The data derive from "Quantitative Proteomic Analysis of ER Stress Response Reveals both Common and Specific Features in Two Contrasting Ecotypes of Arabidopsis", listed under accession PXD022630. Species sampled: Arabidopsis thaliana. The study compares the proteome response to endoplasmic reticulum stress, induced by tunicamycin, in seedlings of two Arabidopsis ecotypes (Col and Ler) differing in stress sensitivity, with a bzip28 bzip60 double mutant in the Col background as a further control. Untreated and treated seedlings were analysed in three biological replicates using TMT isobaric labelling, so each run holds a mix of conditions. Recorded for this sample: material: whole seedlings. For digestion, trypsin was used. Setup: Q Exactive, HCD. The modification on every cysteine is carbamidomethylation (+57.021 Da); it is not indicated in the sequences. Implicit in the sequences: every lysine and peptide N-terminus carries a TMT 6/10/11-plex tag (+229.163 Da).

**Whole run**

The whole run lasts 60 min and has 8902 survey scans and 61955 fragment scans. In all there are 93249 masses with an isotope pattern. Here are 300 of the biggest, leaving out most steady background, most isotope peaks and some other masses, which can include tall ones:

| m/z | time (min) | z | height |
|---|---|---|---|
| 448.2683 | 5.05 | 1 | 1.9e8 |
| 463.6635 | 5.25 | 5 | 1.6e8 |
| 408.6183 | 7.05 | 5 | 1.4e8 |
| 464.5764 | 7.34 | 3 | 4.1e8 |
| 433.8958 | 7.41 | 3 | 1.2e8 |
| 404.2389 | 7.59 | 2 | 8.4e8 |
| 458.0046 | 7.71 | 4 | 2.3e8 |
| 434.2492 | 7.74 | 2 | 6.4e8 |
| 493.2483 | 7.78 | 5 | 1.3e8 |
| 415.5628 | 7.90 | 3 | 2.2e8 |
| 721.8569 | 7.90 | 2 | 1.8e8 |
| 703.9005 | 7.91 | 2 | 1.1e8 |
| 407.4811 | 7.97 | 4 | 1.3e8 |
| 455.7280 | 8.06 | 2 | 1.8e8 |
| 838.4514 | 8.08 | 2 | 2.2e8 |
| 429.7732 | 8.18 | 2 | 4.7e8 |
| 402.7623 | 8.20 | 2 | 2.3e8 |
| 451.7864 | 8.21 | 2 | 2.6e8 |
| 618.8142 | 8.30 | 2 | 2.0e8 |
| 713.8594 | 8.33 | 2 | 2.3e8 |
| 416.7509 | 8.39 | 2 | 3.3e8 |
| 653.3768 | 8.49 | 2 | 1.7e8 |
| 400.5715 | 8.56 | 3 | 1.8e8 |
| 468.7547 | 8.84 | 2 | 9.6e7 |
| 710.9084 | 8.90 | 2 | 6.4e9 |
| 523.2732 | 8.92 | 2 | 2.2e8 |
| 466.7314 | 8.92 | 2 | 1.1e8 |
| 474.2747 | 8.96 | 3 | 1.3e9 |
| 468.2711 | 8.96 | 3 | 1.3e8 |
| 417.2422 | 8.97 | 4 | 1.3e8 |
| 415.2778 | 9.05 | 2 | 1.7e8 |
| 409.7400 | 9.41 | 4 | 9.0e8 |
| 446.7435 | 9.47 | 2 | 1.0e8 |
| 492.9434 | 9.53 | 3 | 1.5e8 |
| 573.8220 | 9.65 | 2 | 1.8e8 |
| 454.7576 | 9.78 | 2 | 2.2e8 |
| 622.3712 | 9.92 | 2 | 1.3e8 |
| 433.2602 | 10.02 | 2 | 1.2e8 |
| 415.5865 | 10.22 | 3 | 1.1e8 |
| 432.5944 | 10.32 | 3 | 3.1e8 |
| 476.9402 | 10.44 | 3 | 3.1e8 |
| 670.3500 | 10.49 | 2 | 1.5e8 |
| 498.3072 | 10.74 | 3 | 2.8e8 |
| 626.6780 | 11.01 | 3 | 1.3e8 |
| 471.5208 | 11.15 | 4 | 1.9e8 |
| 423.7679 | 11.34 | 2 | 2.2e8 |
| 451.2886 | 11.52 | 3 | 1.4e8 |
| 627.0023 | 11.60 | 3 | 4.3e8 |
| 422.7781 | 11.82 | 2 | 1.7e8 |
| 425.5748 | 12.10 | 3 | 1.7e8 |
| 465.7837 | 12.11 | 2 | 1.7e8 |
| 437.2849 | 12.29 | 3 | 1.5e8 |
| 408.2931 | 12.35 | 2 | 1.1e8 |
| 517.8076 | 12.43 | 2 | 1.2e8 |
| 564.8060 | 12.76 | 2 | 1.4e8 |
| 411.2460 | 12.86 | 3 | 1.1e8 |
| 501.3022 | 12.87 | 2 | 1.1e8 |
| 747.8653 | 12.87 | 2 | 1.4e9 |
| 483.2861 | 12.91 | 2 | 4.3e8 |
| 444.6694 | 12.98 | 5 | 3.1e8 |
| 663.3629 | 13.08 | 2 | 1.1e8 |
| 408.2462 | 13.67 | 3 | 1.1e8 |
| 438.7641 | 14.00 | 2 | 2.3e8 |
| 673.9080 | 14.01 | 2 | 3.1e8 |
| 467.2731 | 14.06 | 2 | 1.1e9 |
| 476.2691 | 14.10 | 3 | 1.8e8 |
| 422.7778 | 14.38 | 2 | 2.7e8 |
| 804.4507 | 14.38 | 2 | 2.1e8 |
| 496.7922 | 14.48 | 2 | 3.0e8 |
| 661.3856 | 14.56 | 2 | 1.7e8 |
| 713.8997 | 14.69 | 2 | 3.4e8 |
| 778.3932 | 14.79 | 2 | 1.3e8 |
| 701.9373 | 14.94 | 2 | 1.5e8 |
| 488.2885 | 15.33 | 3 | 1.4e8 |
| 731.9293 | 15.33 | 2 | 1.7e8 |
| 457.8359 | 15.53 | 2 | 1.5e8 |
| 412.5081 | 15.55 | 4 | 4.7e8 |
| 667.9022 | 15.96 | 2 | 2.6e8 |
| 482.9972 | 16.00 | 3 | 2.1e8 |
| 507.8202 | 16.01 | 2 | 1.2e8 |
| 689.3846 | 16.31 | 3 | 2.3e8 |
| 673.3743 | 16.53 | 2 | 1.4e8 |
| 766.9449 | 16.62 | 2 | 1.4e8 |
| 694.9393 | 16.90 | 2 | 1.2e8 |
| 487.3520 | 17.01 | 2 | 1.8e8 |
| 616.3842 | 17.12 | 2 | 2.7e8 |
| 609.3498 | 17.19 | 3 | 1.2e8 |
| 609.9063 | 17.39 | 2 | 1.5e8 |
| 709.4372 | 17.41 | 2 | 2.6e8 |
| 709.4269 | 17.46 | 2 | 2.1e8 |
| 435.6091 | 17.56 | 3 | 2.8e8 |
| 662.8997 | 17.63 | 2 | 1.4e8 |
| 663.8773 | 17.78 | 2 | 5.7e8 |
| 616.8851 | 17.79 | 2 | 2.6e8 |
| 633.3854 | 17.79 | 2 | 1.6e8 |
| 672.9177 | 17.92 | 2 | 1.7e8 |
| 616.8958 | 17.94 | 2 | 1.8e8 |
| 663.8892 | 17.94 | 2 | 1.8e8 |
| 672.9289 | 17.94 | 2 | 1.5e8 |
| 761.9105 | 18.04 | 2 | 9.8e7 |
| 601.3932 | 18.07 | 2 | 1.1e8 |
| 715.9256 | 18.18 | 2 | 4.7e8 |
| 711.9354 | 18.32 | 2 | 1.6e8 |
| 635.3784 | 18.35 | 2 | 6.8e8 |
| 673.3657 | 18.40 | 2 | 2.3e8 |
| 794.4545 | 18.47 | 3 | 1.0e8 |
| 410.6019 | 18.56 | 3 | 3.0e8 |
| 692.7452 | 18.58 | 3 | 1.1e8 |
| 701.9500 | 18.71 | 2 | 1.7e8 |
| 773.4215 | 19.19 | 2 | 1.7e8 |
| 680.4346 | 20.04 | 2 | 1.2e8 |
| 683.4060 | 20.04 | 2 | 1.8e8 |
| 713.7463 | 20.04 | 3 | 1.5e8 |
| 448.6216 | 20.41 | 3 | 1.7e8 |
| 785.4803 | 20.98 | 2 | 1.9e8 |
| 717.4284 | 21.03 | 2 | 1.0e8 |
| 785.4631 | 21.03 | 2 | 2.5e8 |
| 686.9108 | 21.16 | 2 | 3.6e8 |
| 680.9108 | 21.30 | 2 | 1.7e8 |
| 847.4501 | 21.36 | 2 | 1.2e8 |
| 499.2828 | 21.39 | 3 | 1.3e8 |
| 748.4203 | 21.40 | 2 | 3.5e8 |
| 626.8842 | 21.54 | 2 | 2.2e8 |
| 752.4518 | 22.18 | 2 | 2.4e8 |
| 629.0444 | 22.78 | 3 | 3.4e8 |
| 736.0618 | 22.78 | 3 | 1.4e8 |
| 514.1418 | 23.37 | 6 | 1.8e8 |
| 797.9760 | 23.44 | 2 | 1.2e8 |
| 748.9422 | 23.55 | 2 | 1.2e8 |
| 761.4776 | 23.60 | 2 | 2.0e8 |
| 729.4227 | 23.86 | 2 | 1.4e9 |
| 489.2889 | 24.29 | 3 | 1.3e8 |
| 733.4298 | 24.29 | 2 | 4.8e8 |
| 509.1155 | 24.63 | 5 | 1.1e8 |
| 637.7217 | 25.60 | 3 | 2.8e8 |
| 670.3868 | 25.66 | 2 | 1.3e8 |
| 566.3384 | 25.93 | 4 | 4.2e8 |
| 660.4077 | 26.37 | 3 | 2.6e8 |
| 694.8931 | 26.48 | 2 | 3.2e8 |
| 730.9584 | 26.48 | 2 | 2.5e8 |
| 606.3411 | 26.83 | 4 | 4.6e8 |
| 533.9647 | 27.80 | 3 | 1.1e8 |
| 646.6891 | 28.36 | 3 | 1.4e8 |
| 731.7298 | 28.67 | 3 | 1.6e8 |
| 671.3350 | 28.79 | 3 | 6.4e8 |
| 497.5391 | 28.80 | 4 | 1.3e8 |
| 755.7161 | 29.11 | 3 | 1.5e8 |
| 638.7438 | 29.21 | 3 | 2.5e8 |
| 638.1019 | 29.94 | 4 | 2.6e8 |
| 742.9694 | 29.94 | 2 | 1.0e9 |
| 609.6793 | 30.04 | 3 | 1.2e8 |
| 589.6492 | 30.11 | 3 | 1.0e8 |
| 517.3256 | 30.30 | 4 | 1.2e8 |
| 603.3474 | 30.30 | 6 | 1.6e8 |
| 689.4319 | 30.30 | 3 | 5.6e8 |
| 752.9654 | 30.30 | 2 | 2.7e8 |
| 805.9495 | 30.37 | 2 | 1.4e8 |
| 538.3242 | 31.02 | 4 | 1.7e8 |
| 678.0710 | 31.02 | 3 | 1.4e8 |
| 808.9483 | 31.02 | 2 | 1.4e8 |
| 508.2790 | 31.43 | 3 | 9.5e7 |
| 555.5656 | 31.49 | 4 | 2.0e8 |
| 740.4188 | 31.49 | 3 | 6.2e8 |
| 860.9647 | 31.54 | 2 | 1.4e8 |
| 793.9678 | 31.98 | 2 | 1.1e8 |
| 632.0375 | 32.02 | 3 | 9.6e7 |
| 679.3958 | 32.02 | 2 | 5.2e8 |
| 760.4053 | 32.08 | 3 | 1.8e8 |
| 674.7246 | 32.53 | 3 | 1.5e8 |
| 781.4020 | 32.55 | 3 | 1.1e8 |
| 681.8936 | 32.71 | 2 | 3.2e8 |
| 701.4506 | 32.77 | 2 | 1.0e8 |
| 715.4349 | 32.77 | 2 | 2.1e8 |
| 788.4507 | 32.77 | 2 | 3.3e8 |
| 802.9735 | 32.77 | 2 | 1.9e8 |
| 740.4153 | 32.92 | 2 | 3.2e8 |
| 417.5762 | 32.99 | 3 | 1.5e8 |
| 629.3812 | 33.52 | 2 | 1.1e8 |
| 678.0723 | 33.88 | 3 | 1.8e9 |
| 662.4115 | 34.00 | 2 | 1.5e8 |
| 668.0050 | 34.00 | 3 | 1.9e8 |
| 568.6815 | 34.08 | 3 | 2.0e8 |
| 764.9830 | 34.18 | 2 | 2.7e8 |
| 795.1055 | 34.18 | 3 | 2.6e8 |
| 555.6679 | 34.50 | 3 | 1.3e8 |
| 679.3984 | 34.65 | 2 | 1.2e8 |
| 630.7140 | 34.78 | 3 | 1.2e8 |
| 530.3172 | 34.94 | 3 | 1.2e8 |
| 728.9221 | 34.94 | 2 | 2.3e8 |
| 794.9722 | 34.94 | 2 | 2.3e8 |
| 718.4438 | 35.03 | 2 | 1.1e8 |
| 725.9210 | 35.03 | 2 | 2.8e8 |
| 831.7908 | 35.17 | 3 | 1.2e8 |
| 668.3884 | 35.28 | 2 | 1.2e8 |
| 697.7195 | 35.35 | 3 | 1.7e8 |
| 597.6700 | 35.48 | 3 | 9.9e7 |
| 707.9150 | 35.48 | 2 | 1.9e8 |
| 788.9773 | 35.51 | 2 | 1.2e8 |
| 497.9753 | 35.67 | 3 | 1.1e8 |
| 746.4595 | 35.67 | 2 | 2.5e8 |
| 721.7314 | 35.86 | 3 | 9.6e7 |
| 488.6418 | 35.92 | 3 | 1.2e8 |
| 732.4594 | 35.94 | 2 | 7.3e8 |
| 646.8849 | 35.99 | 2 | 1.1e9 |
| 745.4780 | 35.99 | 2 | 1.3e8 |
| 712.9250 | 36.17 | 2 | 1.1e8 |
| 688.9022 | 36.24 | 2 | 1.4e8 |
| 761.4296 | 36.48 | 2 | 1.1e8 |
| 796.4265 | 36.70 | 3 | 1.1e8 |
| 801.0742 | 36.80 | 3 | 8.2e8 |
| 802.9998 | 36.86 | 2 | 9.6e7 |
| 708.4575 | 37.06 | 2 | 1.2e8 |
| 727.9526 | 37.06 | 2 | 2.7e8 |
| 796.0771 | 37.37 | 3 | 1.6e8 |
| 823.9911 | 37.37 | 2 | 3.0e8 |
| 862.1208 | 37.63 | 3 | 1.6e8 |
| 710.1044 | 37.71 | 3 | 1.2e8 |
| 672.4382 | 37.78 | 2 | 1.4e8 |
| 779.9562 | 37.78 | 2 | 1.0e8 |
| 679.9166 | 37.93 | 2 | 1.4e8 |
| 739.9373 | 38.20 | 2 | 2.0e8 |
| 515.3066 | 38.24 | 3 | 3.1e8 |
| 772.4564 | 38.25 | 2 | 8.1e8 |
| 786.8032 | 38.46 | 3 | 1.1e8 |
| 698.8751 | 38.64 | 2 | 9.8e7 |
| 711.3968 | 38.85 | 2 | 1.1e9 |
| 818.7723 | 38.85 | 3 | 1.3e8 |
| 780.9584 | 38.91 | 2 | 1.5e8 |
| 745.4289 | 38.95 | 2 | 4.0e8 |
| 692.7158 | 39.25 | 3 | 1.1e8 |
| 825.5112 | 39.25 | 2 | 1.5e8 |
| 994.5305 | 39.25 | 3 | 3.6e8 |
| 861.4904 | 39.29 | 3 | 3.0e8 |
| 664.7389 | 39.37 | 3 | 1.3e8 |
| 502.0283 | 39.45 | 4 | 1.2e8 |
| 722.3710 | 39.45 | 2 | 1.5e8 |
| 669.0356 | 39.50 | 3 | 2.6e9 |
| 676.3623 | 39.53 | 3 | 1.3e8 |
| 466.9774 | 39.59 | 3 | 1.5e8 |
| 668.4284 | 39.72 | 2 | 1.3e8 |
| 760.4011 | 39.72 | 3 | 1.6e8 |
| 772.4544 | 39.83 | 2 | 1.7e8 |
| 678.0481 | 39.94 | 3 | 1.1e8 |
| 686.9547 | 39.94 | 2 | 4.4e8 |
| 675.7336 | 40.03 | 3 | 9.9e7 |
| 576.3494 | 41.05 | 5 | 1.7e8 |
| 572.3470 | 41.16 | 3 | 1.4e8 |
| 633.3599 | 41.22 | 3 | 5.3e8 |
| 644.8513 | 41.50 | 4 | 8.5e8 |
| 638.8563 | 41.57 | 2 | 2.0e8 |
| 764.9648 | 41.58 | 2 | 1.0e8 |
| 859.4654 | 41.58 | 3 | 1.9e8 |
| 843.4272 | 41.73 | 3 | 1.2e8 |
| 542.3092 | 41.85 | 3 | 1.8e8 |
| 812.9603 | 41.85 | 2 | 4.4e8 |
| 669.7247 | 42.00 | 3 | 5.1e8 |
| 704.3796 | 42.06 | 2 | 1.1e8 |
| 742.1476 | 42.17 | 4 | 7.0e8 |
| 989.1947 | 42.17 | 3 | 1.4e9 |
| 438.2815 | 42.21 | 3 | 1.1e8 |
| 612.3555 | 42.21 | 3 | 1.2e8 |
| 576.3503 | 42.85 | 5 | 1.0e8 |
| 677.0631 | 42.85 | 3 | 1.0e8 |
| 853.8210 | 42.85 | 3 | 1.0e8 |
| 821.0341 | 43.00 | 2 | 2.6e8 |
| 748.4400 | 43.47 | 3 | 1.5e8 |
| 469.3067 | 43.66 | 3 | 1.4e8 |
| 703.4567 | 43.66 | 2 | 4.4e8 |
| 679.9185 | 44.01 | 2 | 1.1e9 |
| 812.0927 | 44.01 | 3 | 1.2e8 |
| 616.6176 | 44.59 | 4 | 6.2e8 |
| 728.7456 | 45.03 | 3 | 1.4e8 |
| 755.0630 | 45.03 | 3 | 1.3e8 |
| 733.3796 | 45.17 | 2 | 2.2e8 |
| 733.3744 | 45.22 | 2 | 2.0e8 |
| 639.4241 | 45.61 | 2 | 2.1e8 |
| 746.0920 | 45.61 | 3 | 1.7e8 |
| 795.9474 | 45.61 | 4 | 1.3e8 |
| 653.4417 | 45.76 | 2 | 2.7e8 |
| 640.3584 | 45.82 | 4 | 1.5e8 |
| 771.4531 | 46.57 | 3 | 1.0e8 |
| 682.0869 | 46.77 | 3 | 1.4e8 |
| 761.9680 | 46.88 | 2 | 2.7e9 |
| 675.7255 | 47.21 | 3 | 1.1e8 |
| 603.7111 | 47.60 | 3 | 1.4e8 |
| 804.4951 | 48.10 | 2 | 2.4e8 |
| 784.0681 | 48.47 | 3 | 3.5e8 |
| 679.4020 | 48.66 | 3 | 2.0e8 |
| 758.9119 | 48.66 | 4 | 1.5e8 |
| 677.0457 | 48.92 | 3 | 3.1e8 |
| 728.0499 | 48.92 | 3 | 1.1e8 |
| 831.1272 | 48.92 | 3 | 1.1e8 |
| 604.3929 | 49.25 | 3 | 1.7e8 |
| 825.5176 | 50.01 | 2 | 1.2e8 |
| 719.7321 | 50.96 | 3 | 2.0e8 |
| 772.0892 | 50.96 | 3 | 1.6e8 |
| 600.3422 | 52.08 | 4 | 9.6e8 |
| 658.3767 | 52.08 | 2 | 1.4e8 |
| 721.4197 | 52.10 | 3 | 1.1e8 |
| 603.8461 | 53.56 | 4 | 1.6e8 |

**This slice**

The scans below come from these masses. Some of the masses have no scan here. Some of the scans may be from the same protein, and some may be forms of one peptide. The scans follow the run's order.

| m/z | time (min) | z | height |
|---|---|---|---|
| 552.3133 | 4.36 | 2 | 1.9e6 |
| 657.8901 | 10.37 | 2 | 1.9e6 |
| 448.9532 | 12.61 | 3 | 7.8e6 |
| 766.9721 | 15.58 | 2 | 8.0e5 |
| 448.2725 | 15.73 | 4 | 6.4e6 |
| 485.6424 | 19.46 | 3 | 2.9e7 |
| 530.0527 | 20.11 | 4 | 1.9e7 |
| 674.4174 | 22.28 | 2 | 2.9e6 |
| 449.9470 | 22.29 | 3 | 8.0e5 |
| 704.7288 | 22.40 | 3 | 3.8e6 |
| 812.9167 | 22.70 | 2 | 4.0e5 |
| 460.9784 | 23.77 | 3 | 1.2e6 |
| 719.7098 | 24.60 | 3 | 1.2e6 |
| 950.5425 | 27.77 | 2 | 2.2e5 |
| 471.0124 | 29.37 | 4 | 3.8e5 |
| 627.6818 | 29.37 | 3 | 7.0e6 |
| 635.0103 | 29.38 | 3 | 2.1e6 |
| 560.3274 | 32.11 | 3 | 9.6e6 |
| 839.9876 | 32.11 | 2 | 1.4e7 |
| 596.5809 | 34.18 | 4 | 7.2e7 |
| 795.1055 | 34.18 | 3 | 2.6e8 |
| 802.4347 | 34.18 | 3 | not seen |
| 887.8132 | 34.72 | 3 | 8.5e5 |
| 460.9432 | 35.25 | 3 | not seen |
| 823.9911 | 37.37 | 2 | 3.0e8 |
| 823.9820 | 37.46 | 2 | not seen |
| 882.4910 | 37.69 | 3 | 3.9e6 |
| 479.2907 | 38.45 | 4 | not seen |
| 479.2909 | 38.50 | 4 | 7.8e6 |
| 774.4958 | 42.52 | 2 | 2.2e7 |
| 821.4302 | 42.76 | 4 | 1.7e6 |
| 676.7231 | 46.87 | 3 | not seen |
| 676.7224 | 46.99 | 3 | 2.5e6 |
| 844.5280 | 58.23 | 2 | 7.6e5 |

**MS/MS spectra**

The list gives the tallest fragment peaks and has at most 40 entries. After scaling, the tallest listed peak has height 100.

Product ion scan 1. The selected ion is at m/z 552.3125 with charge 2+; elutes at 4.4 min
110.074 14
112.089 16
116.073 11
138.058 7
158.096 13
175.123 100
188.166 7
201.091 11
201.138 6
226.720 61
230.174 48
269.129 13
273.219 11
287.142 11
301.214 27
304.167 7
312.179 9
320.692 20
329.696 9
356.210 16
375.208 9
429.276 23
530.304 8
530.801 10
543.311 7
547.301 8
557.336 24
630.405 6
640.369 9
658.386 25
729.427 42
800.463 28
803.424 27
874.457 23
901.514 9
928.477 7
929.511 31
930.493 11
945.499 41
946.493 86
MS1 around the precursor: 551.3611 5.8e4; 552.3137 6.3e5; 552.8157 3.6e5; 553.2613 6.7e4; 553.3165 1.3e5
Best match: AQQTAAER
Probability: 99%
Other contenders: none
Marked peaks:
mz,ion
175.123,y(1)
304.167,y(2)
375.208,y(3)
547.301,y(5)
803.424,y(7)
301.214,b(1)
429.276,b(2)
557.336,b(3)
658.386,b(4)
729.427,b(5)
800.463,b(6)
929.511,b(7)
158.096,y(1)-17
287.142,y(2)-17
640.369,b(4)-18
273.219,a(1)
901.514,a(7)
543.311,parent-18(2+)
201.091,internal-AE
112.089,immonium R-17
230.174,whole tag

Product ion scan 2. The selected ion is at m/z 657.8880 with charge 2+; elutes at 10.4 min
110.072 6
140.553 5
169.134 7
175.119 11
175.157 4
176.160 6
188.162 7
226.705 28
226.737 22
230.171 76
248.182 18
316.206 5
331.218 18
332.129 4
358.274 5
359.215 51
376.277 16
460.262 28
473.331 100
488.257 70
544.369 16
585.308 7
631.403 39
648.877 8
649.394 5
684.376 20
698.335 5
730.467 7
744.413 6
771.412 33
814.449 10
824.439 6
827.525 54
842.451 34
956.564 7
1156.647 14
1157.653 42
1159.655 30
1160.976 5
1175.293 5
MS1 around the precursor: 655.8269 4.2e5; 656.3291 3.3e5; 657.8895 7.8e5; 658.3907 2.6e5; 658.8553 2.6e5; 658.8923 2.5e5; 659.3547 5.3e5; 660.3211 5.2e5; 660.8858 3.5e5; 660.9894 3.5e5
Best match: no reliable match

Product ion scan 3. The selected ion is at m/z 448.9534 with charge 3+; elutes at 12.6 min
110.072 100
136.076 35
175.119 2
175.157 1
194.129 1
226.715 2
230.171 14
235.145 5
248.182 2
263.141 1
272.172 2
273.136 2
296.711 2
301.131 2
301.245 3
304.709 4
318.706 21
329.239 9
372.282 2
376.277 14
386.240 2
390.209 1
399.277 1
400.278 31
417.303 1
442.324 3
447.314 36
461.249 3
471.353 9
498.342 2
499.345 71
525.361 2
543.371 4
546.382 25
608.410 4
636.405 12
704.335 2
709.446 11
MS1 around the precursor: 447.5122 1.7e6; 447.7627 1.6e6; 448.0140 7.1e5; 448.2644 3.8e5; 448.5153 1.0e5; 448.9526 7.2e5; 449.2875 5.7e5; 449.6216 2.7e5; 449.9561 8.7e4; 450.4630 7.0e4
Best match: VAVHYVAK
Probability: 90%
Other contenders: none
Marked peaks:
mz,ion
376.277,y(1)
447.314,y(2)
546.382,y(3)
709.446,y(4)
329.239,b(1)
400.278,b(2)
499.345,b(3)
636.405,b(4)
318.706,b(4)(2+)
301.245,a(1)
372.282,a(2)
471.353,a(3)
608.410,a(4)
235.145,internal-YV-28
263.141,internal-YV
273.136,internal-HY-28
301.131,internal-HY
110.072,immonium H
136.076,immonium Y
230.171,whole tag

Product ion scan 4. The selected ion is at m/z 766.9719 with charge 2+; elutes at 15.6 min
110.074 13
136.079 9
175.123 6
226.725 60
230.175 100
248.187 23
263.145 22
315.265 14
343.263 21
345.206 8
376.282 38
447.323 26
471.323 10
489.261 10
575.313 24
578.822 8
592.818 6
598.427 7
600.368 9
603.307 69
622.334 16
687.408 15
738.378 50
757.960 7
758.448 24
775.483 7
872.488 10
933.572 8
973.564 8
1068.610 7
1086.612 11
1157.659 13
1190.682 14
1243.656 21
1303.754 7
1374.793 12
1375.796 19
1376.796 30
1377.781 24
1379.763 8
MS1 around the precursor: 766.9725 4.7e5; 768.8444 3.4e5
Best match: IQESANTIAK
Probability: 99%
Other contenders: none
Marked peaks:
mz,ion
376.282,y(1)
447.323,y(2)
933.572,y(7)
1190.682,y(9)
343.263,b(1)
471.323,b(2)
600.368,b(3)
687.408,b(4)
758.448,b(5)
872.488,b(6)
1086.612,b(8)
1157.659,b(9)
1068.610,b(8)-18
315.265,a(1)
757.960,parent-18(2+)
230.175,whole tag

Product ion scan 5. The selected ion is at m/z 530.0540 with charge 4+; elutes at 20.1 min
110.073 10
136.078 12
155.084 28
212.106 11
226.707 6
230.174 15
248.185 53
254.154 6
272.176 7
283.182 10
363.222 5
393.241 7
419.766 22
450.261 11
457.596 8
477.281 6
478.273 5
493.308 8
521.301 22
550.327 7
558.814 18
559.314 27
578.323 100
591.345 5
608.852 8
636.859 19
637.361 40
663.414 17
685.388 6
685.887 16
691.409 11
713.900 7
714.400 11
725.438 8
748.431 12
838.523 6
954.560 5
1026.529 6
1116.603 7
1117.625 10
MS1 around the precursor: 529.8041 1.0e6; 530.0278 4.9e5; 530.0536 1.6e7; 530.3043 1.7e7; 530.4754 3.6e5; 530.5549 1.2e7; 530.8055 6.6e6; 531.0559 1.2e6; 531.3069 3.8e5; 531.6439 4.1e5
Best match: unknown

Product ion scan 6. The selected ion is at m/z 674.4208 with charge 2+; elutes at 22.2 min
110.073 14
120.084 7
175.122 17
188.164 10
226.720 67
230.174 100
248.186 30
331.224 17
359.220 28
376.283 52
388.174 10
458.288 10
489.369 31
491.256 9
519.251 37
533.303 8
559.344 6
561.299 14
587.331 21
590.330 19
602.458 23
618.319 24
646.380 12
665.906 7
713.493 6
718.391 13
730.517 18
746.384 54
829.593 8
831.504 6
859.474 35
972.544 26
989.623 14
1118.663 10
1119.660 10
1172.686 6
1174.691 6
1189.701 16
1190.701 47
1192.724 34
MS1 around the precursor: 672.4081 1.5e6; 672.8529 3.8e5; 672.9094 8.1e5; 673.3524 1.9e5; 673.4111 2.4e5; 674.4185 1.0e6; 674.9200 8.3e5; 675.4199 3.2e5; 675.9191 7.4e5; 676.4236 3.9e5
Best match: ECVQLIK
Probability: 99%
Other contenders: none
Marked peaks:
mz,ion
376.283,y(1)
489.369,y(2)
602.458,y(3)
730.517,y(4)
829.593,y(5)
989.623,y(6)
359.220,b(1)
519.251,b(2)
618.319,b(3)
746.384,b(4)
859.474,b(5)
972.544,b(6)
713.493,y(4)-17
331.224,a(1)
491.256,a(2)
590.330,a(3)
718.391,a(4)
665.906,parent-17(2+)
388.174,internal-CVQ
230.174,whole tag

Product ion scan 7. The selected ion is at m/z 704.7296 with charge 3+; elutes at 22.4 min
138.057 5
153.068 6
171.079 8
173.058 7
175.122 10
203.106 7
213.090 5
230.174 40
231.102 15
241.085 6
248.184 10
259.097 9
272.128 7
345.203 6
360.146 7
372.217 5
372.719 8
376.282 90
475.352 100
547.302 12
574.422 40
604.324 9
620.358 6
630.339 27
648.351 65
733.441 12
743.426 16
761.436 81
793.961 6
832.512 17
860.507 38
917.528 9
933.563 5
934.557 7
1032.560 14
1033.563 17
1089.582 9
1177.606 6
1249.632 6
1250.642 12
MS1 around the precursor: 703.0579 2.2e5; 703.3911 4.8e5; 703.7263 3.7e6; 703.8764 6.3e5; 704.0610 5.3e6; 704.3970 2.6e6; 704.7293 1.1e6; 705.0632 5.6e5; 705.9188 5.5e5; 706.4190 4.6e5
Best match: DTTTIVGDGSTEEVVK as its M+3 isotope
Probability: 99%
Other contenders: none
Marked peaks:
mz,ion
376.282,y(1)
475.352,y(2)
574.422,y(3)
832.512,y(5)
933.563,y(6)
345.203,b(1)
547.302,b(3)
648.351,b(4)
761.436,b(5)
860.507,b(6)
917.528,b(7)
1032.560,b(8)
1089.582,b(9)
630.339,b(4)-18
743.426,b(5)-18
620.358,a(4)
733.441,a(5)
173.058,internal-GD
203.106,internal-TT
213.090,internal-TE-18
231.102,internal-TE
241.085,internal-EE-18
259.097,internal-EE
272.128,internal-VGD
360.146,internal-TEE
230.174,whole tag
934.557,y(6)+i
1033.563,b(8)+i

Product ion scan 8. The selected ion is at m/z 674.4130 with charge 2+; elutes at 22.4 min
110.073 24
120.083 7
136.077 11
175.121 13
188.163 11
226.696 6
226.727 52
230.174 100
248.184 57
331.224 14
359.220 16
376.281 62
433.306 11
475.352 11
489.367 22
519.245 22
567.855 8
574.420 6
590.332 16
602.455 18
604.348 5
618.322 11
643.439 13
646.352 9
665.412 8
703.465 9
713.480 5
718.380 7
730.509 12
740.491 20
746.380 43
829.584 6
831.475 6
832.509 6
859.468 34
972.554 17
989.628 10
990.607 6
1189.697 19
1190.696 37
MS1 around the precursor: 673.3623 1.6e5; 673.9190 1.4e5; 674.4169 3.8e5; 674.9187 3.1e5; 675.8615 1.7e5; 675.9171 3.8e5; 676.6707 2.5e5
Same precursor as scan 6 and at about the same time. The peaks in common include scan 6's b(5), b(6), y(1), y(2), y(3), y(4), y(5) and y(6).
Best match: ECVQLIK
Probability: 99%
Other contenders: none
Marked peaks:
mz,ion
376.281,y(1)
489.367,y(2)
602.455,y(3)
730.509,y(4)
829.584,y(5)
989.628,y(6)
359.220,b(1)
519.245,b(2)
618.322,b(3)
746.380,b(4)
859.468,b(5)
972.554,b(6)
713.480,y(4)-17
331.224,a(1)
590.332,a(3)
718.380,a(4)
831.475,a(5)
665.412,parent-18(2+)
230.174,whole tag

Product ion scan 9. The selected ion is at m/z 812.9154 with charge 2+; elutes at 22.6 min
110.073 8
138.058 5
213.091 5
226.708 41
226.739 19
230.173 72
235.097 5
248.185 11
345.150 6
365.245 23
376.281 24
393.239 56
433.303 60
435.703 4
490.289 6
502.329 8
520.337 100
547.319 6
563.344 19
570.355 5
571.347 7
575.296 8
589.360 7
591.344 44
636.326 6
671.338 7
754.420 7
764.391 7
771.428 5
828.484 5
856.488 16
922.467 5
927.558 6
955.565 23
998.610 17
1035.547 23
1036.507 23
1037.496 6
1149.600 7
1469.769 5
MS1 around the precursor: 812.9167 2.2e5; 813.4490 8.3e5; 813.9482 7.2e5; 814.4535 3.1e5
Best match: YENQGTNLLQTD
Probability: 99%
Other contenders: none
Marked peaks:
mz,ion
235.097,y(2)
393.239,b(1)
636.326,b(3)
764.391,b(4)
922.467,b(6)
1036.507,b(7)
1149.600,b(8)
345.150,y(3)-18
365.245,a(1)
230.173,whole tag
1037.496,b(7)+i

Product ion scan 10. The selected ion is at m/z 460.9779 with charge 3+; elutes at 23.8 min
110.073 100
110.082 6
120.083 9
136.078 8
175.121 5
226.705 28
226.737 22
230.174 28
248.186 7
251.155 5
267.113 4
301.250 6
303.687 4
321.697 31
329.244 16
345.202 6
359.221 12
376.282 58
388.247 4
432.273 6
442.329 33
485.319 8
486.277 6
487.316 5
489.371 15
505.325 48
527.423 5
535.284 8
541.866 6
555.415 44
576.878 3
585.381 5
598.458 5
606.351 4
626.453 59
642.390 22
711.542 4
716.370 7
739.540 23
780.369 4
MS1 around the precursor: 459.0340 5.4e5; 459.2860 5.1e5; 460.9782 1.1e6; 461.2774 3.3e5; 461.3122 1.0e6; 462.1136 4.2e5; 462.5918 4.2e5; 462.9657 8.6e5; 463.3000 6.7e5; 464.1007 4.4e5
Best match: VLIALHEK
Probability: 99%
Other contenders: none
Marked peaks:
mz,ion
376.282,y(1)
505.325,y(2)
642.390,y(3)
321.697,y(3)(2+)
329.244,b(1)
442.329,b(2)
555.415,b(3)
626.453,b(4)
739.540,b(5)
487.316,y(2)-18
301.250,a(1)
527.423,a(3)
598.458,a(4)
711.542,a(5)
251.155,internal-LH
267.113,internal-HE
110.073,immonium H
230.174,whole tag

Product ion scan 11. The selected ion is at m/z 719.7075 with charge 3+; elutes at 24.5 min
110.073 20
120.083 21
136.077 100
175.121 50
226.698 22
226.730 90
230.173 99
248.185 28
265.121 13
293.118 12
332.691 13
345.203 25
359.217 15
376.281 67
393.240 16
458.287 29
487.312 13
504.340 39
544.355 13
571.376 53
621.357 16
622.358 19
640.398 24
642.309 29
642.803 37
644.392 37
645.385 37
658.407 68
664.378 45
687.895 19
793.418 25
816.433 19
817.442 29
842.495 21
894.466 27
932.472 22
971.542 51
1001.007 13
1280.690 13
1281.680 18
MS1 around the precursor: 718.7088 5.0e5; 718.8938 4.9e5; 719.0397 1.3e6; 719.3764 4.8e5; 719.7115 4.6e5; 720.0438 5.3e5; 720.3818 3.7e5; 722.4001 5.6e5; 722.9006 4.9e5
Best match: DLISPSEYETECQK
Probability: 99%
Other contenders: none
Marked peaks:
mz,ion
376.281,y(1)
504.340,y(2)
664.378,y(3)
332.691,y(3)(2+)
793.418,y(4)
894.466,y(5)
345.203,b(1)
458.287,b(2)
571.376,b(3)
658.407,b(4)
842.495,b(6)
971.542,b(7)
487.312,y(2)-17
640.398,b(4)-18
265.121,internal-EY-28
293.118,internal-EY
136.077,immonium Y
230.173,whole tag

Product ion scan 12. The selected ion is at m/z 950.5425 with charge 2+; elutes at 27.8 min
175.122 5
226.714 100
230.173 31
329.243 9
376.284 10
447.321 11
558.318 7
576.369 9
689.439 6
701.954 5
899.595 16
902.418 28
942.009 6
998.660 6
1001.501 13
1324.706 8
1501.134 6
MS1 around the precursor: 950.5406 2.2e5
Best match: VNDDNDVPIIEAK
Probability: 99%
Other contenders: none
Marked peaks:
mz,ion
376.284,y(1)
447.321,y(2)
576.369,y(3)
689.439,y(4)
899.595,y(6)
998.660,y(7)
329.243,b(1)
558.318,b(3)
902.418,b(6)
1001.501,b(7)
1324.706,b(10)
942.009,parent-17(2+)
230.173,whole tag

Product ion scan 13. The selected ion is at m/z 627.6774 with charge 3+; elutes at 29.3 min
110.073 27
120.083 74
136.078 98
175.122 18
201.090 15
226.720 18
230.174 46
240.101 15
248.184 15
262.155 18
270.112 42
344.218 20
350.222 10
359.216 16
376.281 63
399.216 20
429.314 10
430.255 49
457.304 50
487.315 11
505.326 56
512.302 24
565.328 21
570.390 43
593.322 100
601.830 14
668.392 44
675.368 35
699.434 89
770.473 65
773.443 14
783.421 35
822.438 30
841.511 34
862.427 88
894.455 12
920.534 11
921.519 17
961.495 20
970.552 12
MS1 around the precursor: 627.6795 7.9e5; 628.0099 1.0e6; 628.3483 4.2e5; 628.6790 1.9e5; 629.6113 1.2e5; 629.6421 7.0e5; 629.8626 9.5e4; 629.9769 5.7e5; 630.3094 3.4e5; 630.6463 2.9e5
Best match: NLIEAAEQDYEK
Probability: 99%
Other contenders: none
Marked peaks:
mz,ion
376.281,y(1)
505.326,y(2)
668.392,y(3)
783.421,y(4)
344.218,b(1)
457.304,b(2)
570.390,b(3)
699.434,b(4)
770.473,b(5)
841.511,b(6)
970.552,b(7)
487.315,y(2)-18
894.455,y(5)-17
429.314,a(2)
201.090,internal-EA
136.078,immonium Y
230.174,whole tag

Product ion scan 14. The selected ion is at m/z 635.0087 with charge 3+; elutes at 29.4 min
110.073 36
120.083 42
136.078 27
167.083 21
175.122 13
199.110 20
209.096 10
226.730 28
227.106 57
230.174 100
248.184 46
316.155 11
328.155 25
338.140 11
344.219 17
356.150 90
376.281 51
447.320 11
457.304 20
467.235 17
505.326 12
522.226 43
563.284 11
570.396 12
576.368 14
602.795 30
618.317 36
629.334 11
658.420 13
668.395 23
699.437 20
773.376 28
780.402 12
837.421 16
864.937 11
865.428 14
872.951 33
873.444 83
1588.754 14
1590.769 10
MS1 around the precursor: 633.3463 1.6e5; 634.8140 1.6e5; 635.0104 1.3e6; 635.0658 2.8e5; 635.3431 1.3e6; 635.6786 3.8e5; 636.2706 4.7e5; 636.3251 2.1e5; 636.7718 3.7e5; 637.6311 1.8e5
Against scan 13, this peptide measures about 21.99 Da heavier. The peaks in common include scan 13's b(1), b(2), b(3), b(4), y(1), y(2) and y(3).
Best match: NLIEAAEQDYEK and a sodium ion in place of a proton (+21.982 Da), position not fixed by the fragments
Probability: 90%
Other contenders: none
Marked peaks:
mz,ion
376.281,y(1)
505.326,y(2)
668.395,y(3)
467.235,y(5)(2+)
602.795,y(8)(2+)
780.402,y(11)(2+)
344.219,b(1)
457.304,b(2)
570.396,b(3)
699.437,b(4)
629.334,parent-17(3+)
136.078,immonium Y
230.174,whole tag

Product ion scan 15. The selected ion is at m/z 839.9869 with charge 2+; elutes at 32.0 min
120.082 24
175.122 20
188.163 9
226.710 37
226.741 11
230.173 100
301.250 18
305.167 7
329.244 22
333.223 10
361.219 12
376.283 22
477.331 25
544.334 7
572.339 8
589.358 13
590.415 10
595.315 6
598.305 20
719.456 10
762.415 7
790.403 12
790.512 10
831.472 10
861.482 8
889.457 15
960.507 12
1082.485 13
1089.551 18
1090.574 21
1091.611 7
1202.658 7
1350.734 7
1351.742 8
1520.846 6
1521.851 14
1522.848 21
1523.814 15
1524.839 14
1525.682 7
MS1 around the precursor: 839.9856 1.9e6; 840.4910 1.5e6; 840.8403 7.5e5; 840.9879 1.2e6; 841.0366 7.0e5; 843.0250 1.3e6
Best match: VNEW[+31.9898]VAEITK
Probability: 90%
Other contenders: none
Marked peaks:
mz,ion
376.283,y(1)
477.331,y(2)
590.415,y(3)
719.456,y(4)
790.512,y(5)
1350.734,y(9)
329.244,b(1)
572.339,b(3)
790.403,b(4)
889.457,b(5)
960.507,b(6)
1089.551,b(7)
1202.658,b(8)
1090.574,y(7)-17
301.250,a(1)
544.334,a(3)
762.415,a(4)
861.482,a(5)
831.472,parent-17(2+)
230.173,whole tag
1351.742,y(9)+i

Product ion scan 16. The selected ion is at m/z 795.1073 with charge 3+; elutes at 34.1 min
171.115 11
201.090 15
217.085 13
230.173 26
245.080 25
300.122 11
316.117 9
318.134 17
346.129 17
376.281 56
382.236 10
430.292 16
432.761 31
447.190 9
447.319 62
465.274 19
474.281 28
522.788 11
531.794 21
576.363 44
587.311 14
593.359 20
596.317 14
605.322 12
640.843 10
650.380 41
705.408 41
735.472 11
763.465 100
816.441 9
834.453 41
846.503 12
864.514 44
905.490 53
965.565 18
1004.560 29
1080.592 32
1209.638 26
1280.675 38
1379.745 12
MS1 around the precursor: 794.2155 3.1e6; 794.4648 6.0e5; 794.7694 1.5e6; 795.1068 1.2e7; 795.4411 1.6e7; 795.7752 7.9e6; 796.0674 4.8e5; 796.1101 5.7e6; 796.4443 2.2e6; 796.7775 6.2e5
Best match: SIYGLTTDEAVVAEEEAK
Probability: 99%
Other contenders: none
Marked peaks:
mz,ion
376.281,y(1)
447.319,y(2)
576.363,y(3)
705.408,y(4)
834.453,y(5)
905.490,y(6)
1004.560,y(7)
430.292,b(2)
593.359,b(3)
650.380,b(4)
763.465,b(5)
864.514,b(6)
965.565,b(7)
1080.592,b(8)
1209.638,b(9)
1280.675,b(10)
1379.745,b(11)
816.441,y(5)-18
846.503,b(6)-18
735.472,a(5)
171.115,internal-GL
201.090,internal-EA
217.085,internal-TD
245.080,internal-DE
300.122,internal-TTD-18
316.117,internal-DEA
318.134,internal-TTD
346.129,internal-TDE
230.173,whole tag

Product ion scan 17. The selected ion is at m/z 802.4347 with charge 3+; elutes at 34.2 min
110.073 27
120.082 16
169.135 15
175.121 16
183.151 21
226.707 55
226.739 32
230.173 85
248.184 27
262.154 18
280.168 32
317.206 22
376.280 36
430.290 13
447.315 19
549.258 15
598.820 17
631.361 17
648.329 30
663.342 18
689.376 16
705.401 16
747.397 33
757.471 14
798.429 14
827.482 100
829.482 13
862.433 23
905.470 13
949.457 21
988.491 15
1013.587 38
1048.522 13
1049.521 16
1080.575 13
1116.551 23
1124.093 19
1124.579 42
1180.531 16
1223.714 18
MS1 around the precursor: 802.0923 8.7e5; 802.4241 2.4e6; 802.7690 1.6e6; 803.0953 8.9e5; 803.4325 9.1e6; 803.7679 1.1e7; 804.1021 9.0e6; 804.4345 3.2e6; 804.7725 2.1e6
Best match: SIYGLTTDEAVVAEEEAK with a sodium ion in place of a proton (+21.982 Da) (unlocalised)
Probability: 40%
Other contenders: something else, probability 60%
Marked peaks:
mz,ion
376.280,y(1)
447.315,y(2)
705.401,y(4)
905.470,y(6)
663.342,y(10)(2+)
988.491,y(16)(2+)
317.206,b(1)
430.290,b(2)
1080.575,b(8)
280.168,y(3)-17(2+)
230.173,whole tag

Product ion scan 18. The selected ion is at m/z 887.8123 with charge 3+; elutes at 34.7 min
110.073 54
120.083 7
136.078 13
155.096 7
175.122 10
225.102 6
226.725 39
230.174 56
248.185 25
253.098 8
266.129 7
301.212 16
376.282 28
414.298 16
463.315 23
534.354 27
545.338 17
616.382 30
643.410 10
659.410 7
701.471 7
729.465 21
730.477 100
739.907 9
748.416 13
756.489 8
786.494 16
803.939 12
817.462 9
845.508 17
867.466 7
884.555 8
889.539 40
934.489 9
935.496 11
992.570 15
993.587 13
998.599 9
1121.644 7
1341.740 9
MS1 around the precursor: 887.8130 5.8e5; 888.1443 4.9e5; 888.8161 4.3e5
Best match: AIMAIGM[+15.9949]QVEDHQFDPVASK
Probability: 99%
Other contenders: none
Marked peaks:
mz,ion
376.282,y(1)
463.315,y(2)
534.354,y(3)
730.477,y(5)
845.508,y(6)
992.570,y(7)
301.212,b(1)
414.298,b(2)
545.338,b(3)
616.382,b(4)
729.465,b(5)
786.494,b(6)
701.471,a(5)
225.102,internal-DH-28
253.098,internal-DH
266.129,internal-HQ
110.073,immonium H
120.083,immonium F
230.174,whole tag
993.587,y(7)+i

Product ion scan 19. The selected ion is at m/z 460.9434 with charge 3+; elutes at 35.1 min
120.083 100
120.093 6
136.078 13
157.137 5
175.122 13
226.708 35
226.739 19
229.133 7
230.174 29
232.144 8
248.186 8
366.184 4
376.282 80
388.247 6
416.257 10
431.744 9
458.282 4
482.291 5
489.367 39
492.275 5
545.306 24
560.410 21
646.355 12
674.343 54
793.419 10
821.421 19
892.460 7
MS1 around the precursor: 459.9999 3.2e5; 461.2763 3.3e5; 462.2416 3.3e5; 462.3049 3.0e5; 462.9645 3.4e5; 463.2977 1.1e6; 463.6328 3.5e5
Best match: WEEFALK
Probability: 99%
Other contenders: none
Marked peaks:
mz,ion
376.282,y(1)
489.367,y(2)
560.410,y(3)
416.257,b(1)
545.306,b(2)
674.343,b(3)
821.421,b(4)
892.460,b(5)
646.355,a(3)
793.419,a(4)
120.083,immonium F
230.174,whole tag

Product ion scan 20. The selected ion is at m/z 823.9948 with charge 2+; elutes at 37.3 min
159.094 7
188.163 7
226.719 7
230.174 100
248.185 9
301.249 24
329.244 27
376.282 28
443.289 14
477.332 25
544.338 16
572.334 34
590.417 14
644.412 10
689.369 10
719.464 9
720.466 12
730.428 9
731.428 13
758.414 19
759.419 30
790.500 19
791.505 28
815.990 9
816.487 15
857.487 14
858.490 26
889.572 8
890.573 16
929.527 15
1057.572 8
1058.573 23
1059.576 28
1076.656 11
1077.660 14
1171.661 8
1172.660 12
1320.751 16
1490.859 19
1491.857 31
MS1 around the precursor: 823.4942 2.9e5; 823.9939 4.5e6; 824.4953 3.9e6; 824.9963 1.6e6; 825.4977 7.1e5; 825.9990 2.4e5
Relative to scan 15, this peptide measures about 31.98 Da lighter. Shared peaks include scan 15's b(1), b(3), y(1), y(2), y(3), y(4) and y(5). Moved by the same mass: scan 15's b(4) to 758.414, b(5) to 857.487, b(7) to 1057.572.
Best match: VNEWVAEITK
Probability: 99%
Other contenders: none
Marked peaks:
mz,ion
376.282,y(1)
477.332,y(2)
590.417,y(3)
719.464,y(4)
790.500,y(5)
889.572,y(6)
329.244,b(1)
443.289,b(2)
572.334,b(3)
758.414,b(4)
857.487,b(5)
1057.572,b(7)
301.249,a(1)
544.338,a(3)
730.428,a(4)
159.094,immonium W
230.174,whole tag

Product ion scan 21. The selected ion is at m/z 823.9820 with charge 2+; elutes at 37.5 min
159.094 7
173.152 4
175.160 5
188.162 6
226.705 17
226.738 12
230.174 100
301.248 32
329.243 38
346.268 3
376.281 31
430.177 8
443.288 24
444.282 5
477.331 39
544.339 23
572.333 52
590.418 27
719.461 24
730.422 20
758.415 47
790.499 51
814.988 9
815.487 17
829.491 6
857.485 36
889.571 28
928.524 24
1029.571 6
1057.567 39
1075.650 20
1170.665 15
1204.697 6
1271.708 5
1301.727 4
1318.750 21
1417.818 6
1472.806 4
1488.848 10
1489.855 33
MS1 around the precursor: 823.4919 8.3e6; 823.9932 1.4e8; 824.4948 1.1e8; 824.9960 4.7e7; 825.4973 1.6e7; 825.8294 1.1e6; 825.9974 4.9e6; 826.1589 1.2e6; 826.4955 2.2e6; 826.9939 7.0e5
The same precursor as scan 20 and at about the same time. Shared peaks include that scan's b(5), b(7), y(1), y(2), y(3), y(4), y(5) and y(6).
Best match: VNEWVAEITK
Probability: 90%
Other contenders: none
Marked peaks:
mz,ion
376.281,y(1)
477.331,y(2)
590.418,y(3)
719.461,y(4)
790.499,y(5)
889.571,y(6)
1075.650,y(7)
1204.697,y(8)
1318.750,y(9)
329.243,b(1)
443.288,b(2)
572.333,b(3)
758.415,b(4)
857.485,b(5)
928.524,b(6)
1057.567,b(7)
1271.708,b(9)
301.248,a(1)
544.339,a(3)
730.422,a(4)
829.491,a(5)
1029.571,a(7)
814.988,parent-18(2+)
815.487,parent-17(2+)
430.177,internal-NEW
159.094,immonium W
230.174,whole tag

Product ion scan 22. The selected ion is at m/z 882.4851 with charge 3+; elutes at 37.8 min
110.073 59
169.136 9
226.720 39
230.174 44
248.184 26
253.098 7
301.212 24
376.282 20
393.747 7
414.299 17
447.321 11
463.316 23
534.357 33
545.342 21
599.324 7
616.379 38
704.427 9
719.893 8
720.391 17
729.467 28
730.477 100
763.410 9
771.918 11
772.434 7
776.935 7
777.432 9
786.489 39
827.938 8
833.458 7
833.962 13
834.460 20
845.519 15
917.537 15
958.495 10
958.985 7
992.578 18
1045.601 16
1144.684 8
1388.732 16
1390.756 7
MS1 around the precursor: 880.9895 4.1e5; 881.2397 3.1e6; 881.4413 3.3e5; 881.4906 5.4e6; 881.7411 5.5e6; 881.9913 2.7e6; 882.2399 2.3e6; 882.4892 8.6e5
Against scan 18, this peptide measures about 15.98 Da lighter. The peaks in common include scan 18's b(5), b(6), y(1), y(2), y(3), y(5), y(6) and y(7).
Best match: AIMAIGMQVEDHQFDPVASK
Probability: 99%
Other contenders: none
Marked peaks:
mz,ion
376.282,y(1)
463.316,y(2)
534.357,y(3)
730.477,y(5)
845.519,y(6)
992.578,y(7)
958.985,y(15)(2+)
301.212,b(1)
414.299,b(2)
545.342,b(3)
616.379,b(4)
729.467,b(5)
786.489,b(6)
917.537,b(7)
1045.601,b(8)
1144.684,b(9)
1388.732,b(11)
763.410,b(12)(2+)
958.495,b(15)(2+)
253.098,internal-DH
110.073,immonium H
230.174,whole tag

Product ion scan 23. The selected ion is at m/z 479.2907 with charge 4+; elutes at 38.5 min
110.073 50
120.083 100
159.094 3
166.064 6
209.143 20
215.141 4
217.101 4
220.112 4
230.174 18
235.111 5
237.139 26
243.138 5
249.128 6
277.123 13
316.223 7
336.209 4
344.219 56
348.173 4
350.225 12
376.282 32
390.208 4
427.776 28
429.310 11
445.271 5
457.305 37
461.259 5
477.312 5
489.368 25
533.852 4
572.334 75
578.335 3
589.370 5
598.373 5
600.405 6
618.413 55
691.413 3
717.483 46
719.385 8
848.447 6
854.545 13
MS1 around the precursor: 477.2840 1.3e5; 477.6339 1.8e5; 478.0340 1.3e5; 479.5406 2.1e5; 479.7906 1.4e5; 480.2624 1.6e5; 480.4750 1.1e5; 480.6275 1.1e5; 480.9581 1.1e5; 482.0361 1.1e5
Best match: NLDFELVHVELK
Probability: 99%
Other contenders: none
Marked peaks:
mz,ion
376.282,y(1)
489.368,y(2)
618.413,y(3)
717.483,y(4)
854.545,y(5)
427.776,y(5)(2+)
477.312,y(6)(2+)
533.852,y(7)(2+)
598.373,y(8)(2+)
344.219,b(1)
457.305,b(2)
572.334,b(3)
848.447,b(5)
600.405,y(3)-18
589.370,y(8)-18(2+)
316.223,a(1)
429.310,a(2)
209.143,internal-VH-28
215.141,internal-EL-28
237.139,internal-VH
243.138,internal-EL
249.128,internal-FE-28
277.123,internal-FE
336.209,internal-VHV
350.225,internal-LVH
390.208,internal-FEL
110.073,immonium H
120.083,immonium F
230.174,whole tag

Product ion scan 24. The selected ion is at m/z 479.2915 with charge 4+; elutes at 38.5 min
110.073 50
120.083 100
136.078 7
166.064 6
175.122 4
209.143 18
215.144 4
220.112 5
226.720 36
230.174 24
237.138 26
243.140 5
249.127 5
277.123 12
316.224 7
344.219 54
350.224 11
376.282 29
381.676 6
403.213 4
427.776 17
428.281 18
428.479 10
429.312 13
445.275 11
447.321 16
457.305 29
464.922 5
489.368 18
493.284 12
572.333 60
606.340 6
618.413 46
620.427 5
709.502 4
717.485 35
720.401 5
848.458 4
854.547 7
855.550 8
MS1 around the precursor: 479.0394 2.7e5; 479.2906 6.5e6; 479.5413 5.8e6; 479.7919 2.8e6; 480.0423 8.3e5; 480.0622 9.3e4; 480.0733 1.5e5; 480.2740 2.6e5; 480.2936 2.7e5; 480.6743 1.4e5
The same precursor as scan 23 and at about the same time. Shared peaks include that scan's b(2), b(3), y(1), y(2), y(3), y(4), y(5) and y(5)(2+).
Best match: NLDFELVHVELK
Probability: 99%
Other contenders: none
Marked peaks:
mz,ion
376.282,y(1)
489.368,y(2)
618.413,y(3)
717.485,y(4)
854.547,y(5)
427.776,y(5)(2+)
344.219,b(1)
457.305,b(2)
572.333,b(3)
316.224,a(1)
429.312,a(2)
209.143,internal-VH-28
215.144,internal-EL-28
237.138,internal-VH
243.140,internal-EL
249.127,internal-FE-28
277.123,internal-FE
350.224,internal-LVH
110.073,immonium H
120.083,immonium F
230.174,whole tag
428.281,y(5)(2+)+i

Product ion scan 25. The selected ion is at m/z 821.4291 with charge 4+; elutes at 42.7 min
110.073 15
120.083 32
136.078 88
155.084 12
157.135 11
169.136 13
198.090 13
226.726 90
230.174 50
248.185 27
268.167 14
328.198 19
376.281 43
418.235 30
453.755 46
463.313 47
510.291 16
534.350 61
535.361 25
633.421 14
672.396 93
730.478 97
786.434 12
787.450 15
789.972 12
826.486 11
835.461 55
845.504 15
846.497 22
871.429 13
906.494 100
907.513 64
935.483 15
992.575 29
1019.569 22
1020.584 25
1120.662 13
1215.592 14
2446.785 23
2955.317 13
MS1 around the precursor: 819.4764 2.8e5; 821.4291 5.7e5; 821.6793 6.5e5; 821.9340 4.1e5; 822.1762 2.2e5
Against scan 18, the neutral mass is about 621.27 Da heavier. Recurring here: that scan's y(1), y(2), y(3), y(5), y(6) and y(7).
Best match: NISQYAIM[+15.9949]AIGM[+15.9949]QVEDHQFDPVASK
Probability: 99%
Other contenders: none
Marked peaks:
mz,ion
376.281,y(1)
463.313,y(2)
534.350,y(3)
633.421,y(4)
730.478,y(5)
845.504,y(6)
992.575,y(7)
672.396,b(4)
835.461,b(5)
906.494,b(6)
268.167,internal-PVA
110.073,immonium H
120.083,immonium F
136.078,immonium Y
230.174,whole tag
535.361,y(3)+i

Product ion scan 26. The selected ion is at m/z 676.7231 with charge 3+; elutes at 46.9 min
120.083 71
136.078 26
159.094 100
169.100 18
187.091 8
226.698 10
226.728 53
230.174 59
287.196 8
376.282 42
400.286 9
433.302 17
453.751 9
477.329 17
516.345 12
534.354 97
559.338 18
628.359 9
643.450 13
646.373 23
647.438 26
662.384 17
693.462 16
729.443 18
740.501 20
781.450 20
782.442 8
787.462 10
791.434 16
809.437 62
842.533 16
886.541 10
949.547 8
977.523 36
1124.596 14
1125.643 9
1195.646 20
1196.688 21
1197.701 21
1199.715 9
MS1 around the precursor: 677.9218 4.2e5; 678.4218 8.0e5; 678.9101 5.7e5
Best match: SLESYPAFAWLGTK
Probability: 99%
Other contenders: none
Marked peaks:
mz,ion
376.282,y(1)
477.329,y(2)
534.354,y(3)
647.438,y(4)
559.338,b(3)
646.373,b(4)
809.437,b(5)
977.523,b(7)
1124.596,b(8)
1195.646,b(9)
516.345,y(3)-18
886.541,y(6)-18
628.359,b(4)-18
791.434,b(5)-18
781.450,a(5)
949.547,a(7)
169.100,internal-PA
120.083,immonium F
136.078,immonium Y
159.094,immonium W
230.174,whole tag
782.442,a(5)+i

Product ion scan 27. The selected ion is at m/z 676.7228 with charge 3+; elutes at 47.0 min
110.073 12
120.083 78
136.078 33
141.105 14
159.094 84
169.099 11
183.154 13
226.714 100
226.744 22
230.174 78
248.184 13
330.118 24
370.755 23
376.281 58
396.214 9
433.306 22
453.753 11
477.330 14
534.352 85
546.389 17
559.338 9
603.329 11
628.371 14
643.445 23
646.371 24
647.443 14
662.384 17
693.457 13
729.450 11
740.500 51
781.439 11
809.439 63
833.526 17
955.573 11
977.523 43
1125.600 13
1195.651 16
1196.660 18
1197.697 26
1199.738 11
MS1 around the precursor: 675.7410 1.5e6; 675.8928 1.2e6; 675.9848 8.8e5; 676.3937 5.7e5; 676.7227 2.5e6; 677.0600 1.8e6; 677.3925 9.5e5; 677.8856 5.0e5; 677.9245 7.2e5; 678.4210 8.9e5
The same precursor as scan 26 and at about the same time. The peaks in common include scan 26's b(4), b(5), b(7), b(9), y(1), y(2), y(3) and y(4).
Best match: SLESYPAFAWLGTK
Probability: 99%
Other contenders: none
Marked peaks:
mz,ion
376.281,y(1)
477.330,y(2)
534.352,y(3)
647.443,y(4)
833.526,y(5)
559.338,b(3)
646.371,b(4)
809.439,b(5)
977.523,b(7)
1195.651,b(9)
628.371,b(4)-18
781.439,a(5)
141.105,internal-PA-28
169.099,internal-PA
120.083,immonium F
136.078,immonium Y
159.094,immonium W
230.174,whole tag
1196.660,b(9)+i

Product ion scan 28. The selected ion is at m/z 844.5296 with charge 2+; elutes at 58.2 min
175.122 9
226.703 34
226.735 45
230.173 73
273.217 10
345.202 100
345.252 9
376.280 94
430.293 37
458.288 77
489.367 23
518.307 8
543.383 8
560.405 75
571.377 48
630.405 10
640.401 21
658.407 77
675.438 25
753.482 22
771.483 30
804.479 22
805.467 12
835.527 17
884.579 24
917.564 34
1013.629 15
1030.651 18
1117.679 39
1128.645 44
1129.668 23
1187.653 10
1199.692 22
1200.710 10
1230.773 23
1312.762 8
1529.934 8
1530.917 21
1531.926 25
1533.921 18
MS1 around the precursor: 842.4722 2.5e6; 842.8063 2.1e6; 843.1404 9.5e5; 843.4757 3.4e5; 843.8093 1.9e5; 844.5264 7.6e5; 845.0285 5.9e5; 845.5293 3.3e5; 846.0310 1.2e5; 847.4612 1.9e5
Best match: DIISILEDAIK
Probability: 99%
Other contenders: none
Marked peaks:
mz,ion
376.280,y(1)
489.367,y(2)
560.405,y(3)
675.438,y(4)
804.479,y(5)
917.564,y(6)
1030.651,y(7)
1117.679,y(8)
1230.773,y(9)
345.202,b(1)
458.288,b(2)
571.377,b(3)
658.407,b(4)
771.483,b(5)
884.579,b(6)
1013.629,b(7)
1128.645,b(8)
1199.692,b(9)
1312.762,b(10)
640.401,b(4)-18
753.482,b(5)-18
430.293,a(2)
543.383,a(3)
630.405,a(4)
835.527,parent-18(2+)
230.173,whole tag
1200.710,b(9)+i

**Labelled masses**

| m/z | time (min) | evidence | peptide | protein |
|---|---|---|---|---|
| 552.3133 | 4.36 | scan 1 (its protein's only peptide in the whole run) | AQQTAAER | SYP22 (rests on one peptide) |
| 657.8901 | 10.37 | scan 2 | unknown | - |
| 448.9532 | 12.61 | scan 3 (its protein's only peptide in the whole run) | VAVHYVAK | FKBP16-4 (rests on one peptide) |
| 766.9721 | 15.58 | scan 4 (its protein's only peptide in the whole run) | IQESANTIAK | UAH (rests on one peptide) |
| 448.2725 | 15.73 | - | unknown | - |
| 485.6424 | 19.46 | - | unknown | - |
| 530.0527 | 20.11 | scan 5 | unknown | - |
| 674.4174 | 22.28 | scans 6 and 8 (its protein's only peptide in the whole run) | ECVQLIK | hypothetical protein (A0A7G2EEM9) (rests on one peptide) |
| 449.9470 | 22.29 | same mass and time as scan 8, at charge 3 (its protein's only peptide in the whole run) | ECVQLIK | hypothetical protein (A0A7G2EEM9) (rests on one peptide) |
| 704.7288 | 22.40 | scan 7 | DTTTIVGDGSTEEVVK as its M+3 isotope | CPN60B3 |
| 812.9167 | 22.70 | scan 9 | YENQGTNLLQTD | GSTF2 |
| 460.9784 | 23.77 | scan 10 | VLIALHEK | GSTF2 (or a close relative) |
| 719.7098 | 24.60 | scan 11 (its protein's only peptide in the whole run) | DLISPSEYETECQK | VPS28-1 (rests on one peptide) |
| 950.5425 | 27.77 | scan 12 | VNDDNDVPIIEAK | At2g37990 |
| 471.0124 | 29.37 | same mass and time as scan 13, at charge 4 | NLIEAAEQDYEK | CPN60B3 |
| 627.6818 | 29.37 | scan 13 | NLIEAAEQDYEK | CPN60B3 |
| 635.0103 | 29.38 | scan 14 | NLIEAAEQDYEK plus a sodium ion in place of a proton (+21.982 Da), site not determined | CPN60B3 |
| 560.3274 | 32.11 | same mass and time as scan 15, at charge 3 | VNEW[+31.9898]VAEITK | GSTF2 (or a close relative) |
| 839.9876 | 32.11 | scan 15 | VNEW[+31.9898]VAEITK | GSTF2 (or a close relative) |
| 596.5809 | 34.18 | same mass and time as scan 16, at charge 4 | SIYGLTTDEAVVAEEEAK | GSTF2 |
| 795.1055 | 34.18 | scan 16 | SIYGLTTDEAVVAEEEAK | GSTF2 |
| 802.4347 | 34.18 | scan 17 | SIYGLTTDEAVVAEEEAK plus a sodium ion in place of a proton (+21.982 Da), site not determined (only a guess) | GSTF2, if the peptide is right |
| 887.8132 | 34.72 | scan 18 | AIMAIGM[+15.9949]QVEDHQFDPVASK | GSTF2 |
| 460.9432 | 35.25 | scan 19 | WEEFALK | At2g37990 |
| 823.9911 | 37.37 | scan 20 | VNEWVAEITK | GSTF2 (or a close relative) |
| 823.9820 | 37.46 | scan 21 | VNEWVAEITK | GSTF2 (or a close relative) |
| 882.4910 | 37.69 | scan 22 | AIMAIGMQVEDHQFDPVASK | GSTF2 |
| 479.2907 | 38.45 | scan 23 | NLDFELVHVELK | GSTF2 (or a close relative) |
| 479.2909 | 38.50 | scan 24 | NLDFELVHVELK | GSTF2 (or a close relative) |
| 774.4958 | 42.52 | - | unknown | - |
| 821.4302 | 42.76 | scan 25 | NISQYAIM[+15.9949]AIGM[+15.9949]QVEDHQFDPVASK | GSTF2 |
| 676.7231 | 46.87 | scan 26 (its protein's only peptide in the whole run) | SLESYPAFAWLGTK | TAA1 (rests on one peptide) |
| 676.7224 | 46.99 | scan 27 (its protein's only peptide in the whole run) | SLESYPAFAWLGTK | TAA1 (rests on one peptide) |
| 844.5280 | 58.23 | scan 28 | DIISILEDAIK | CPN60B3 |

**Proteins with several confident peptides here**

- Scans 7, 13, 14 and 28: 3 peptides of Chaperonin 60 subunit beta 3, chloroplastic (CPN60B3, C0Z361). These scans cover residues 282-292, 378-393 and 401-412 of its 597 residues.
- Scans 9, 10, 15, 16, 18, 20, 21, 22, 23, 24 and 25: 7 peptides of Glutathione S-transferase F2 (GSTF2, P46422). These scans cover residues 18-37, 79-90, 93-117, 126-143 and 195-204 of its 212 residues. 3 of the peptides could also come from a close relative. Scan 17 may belong here too.
- Scans 12 and 19: 2 peptides of Ribosome biogenesis regulatory protein homolog (At2g37990, Q9SH88). These scans cover residues 94-100 and 129-141 of its 318 residues.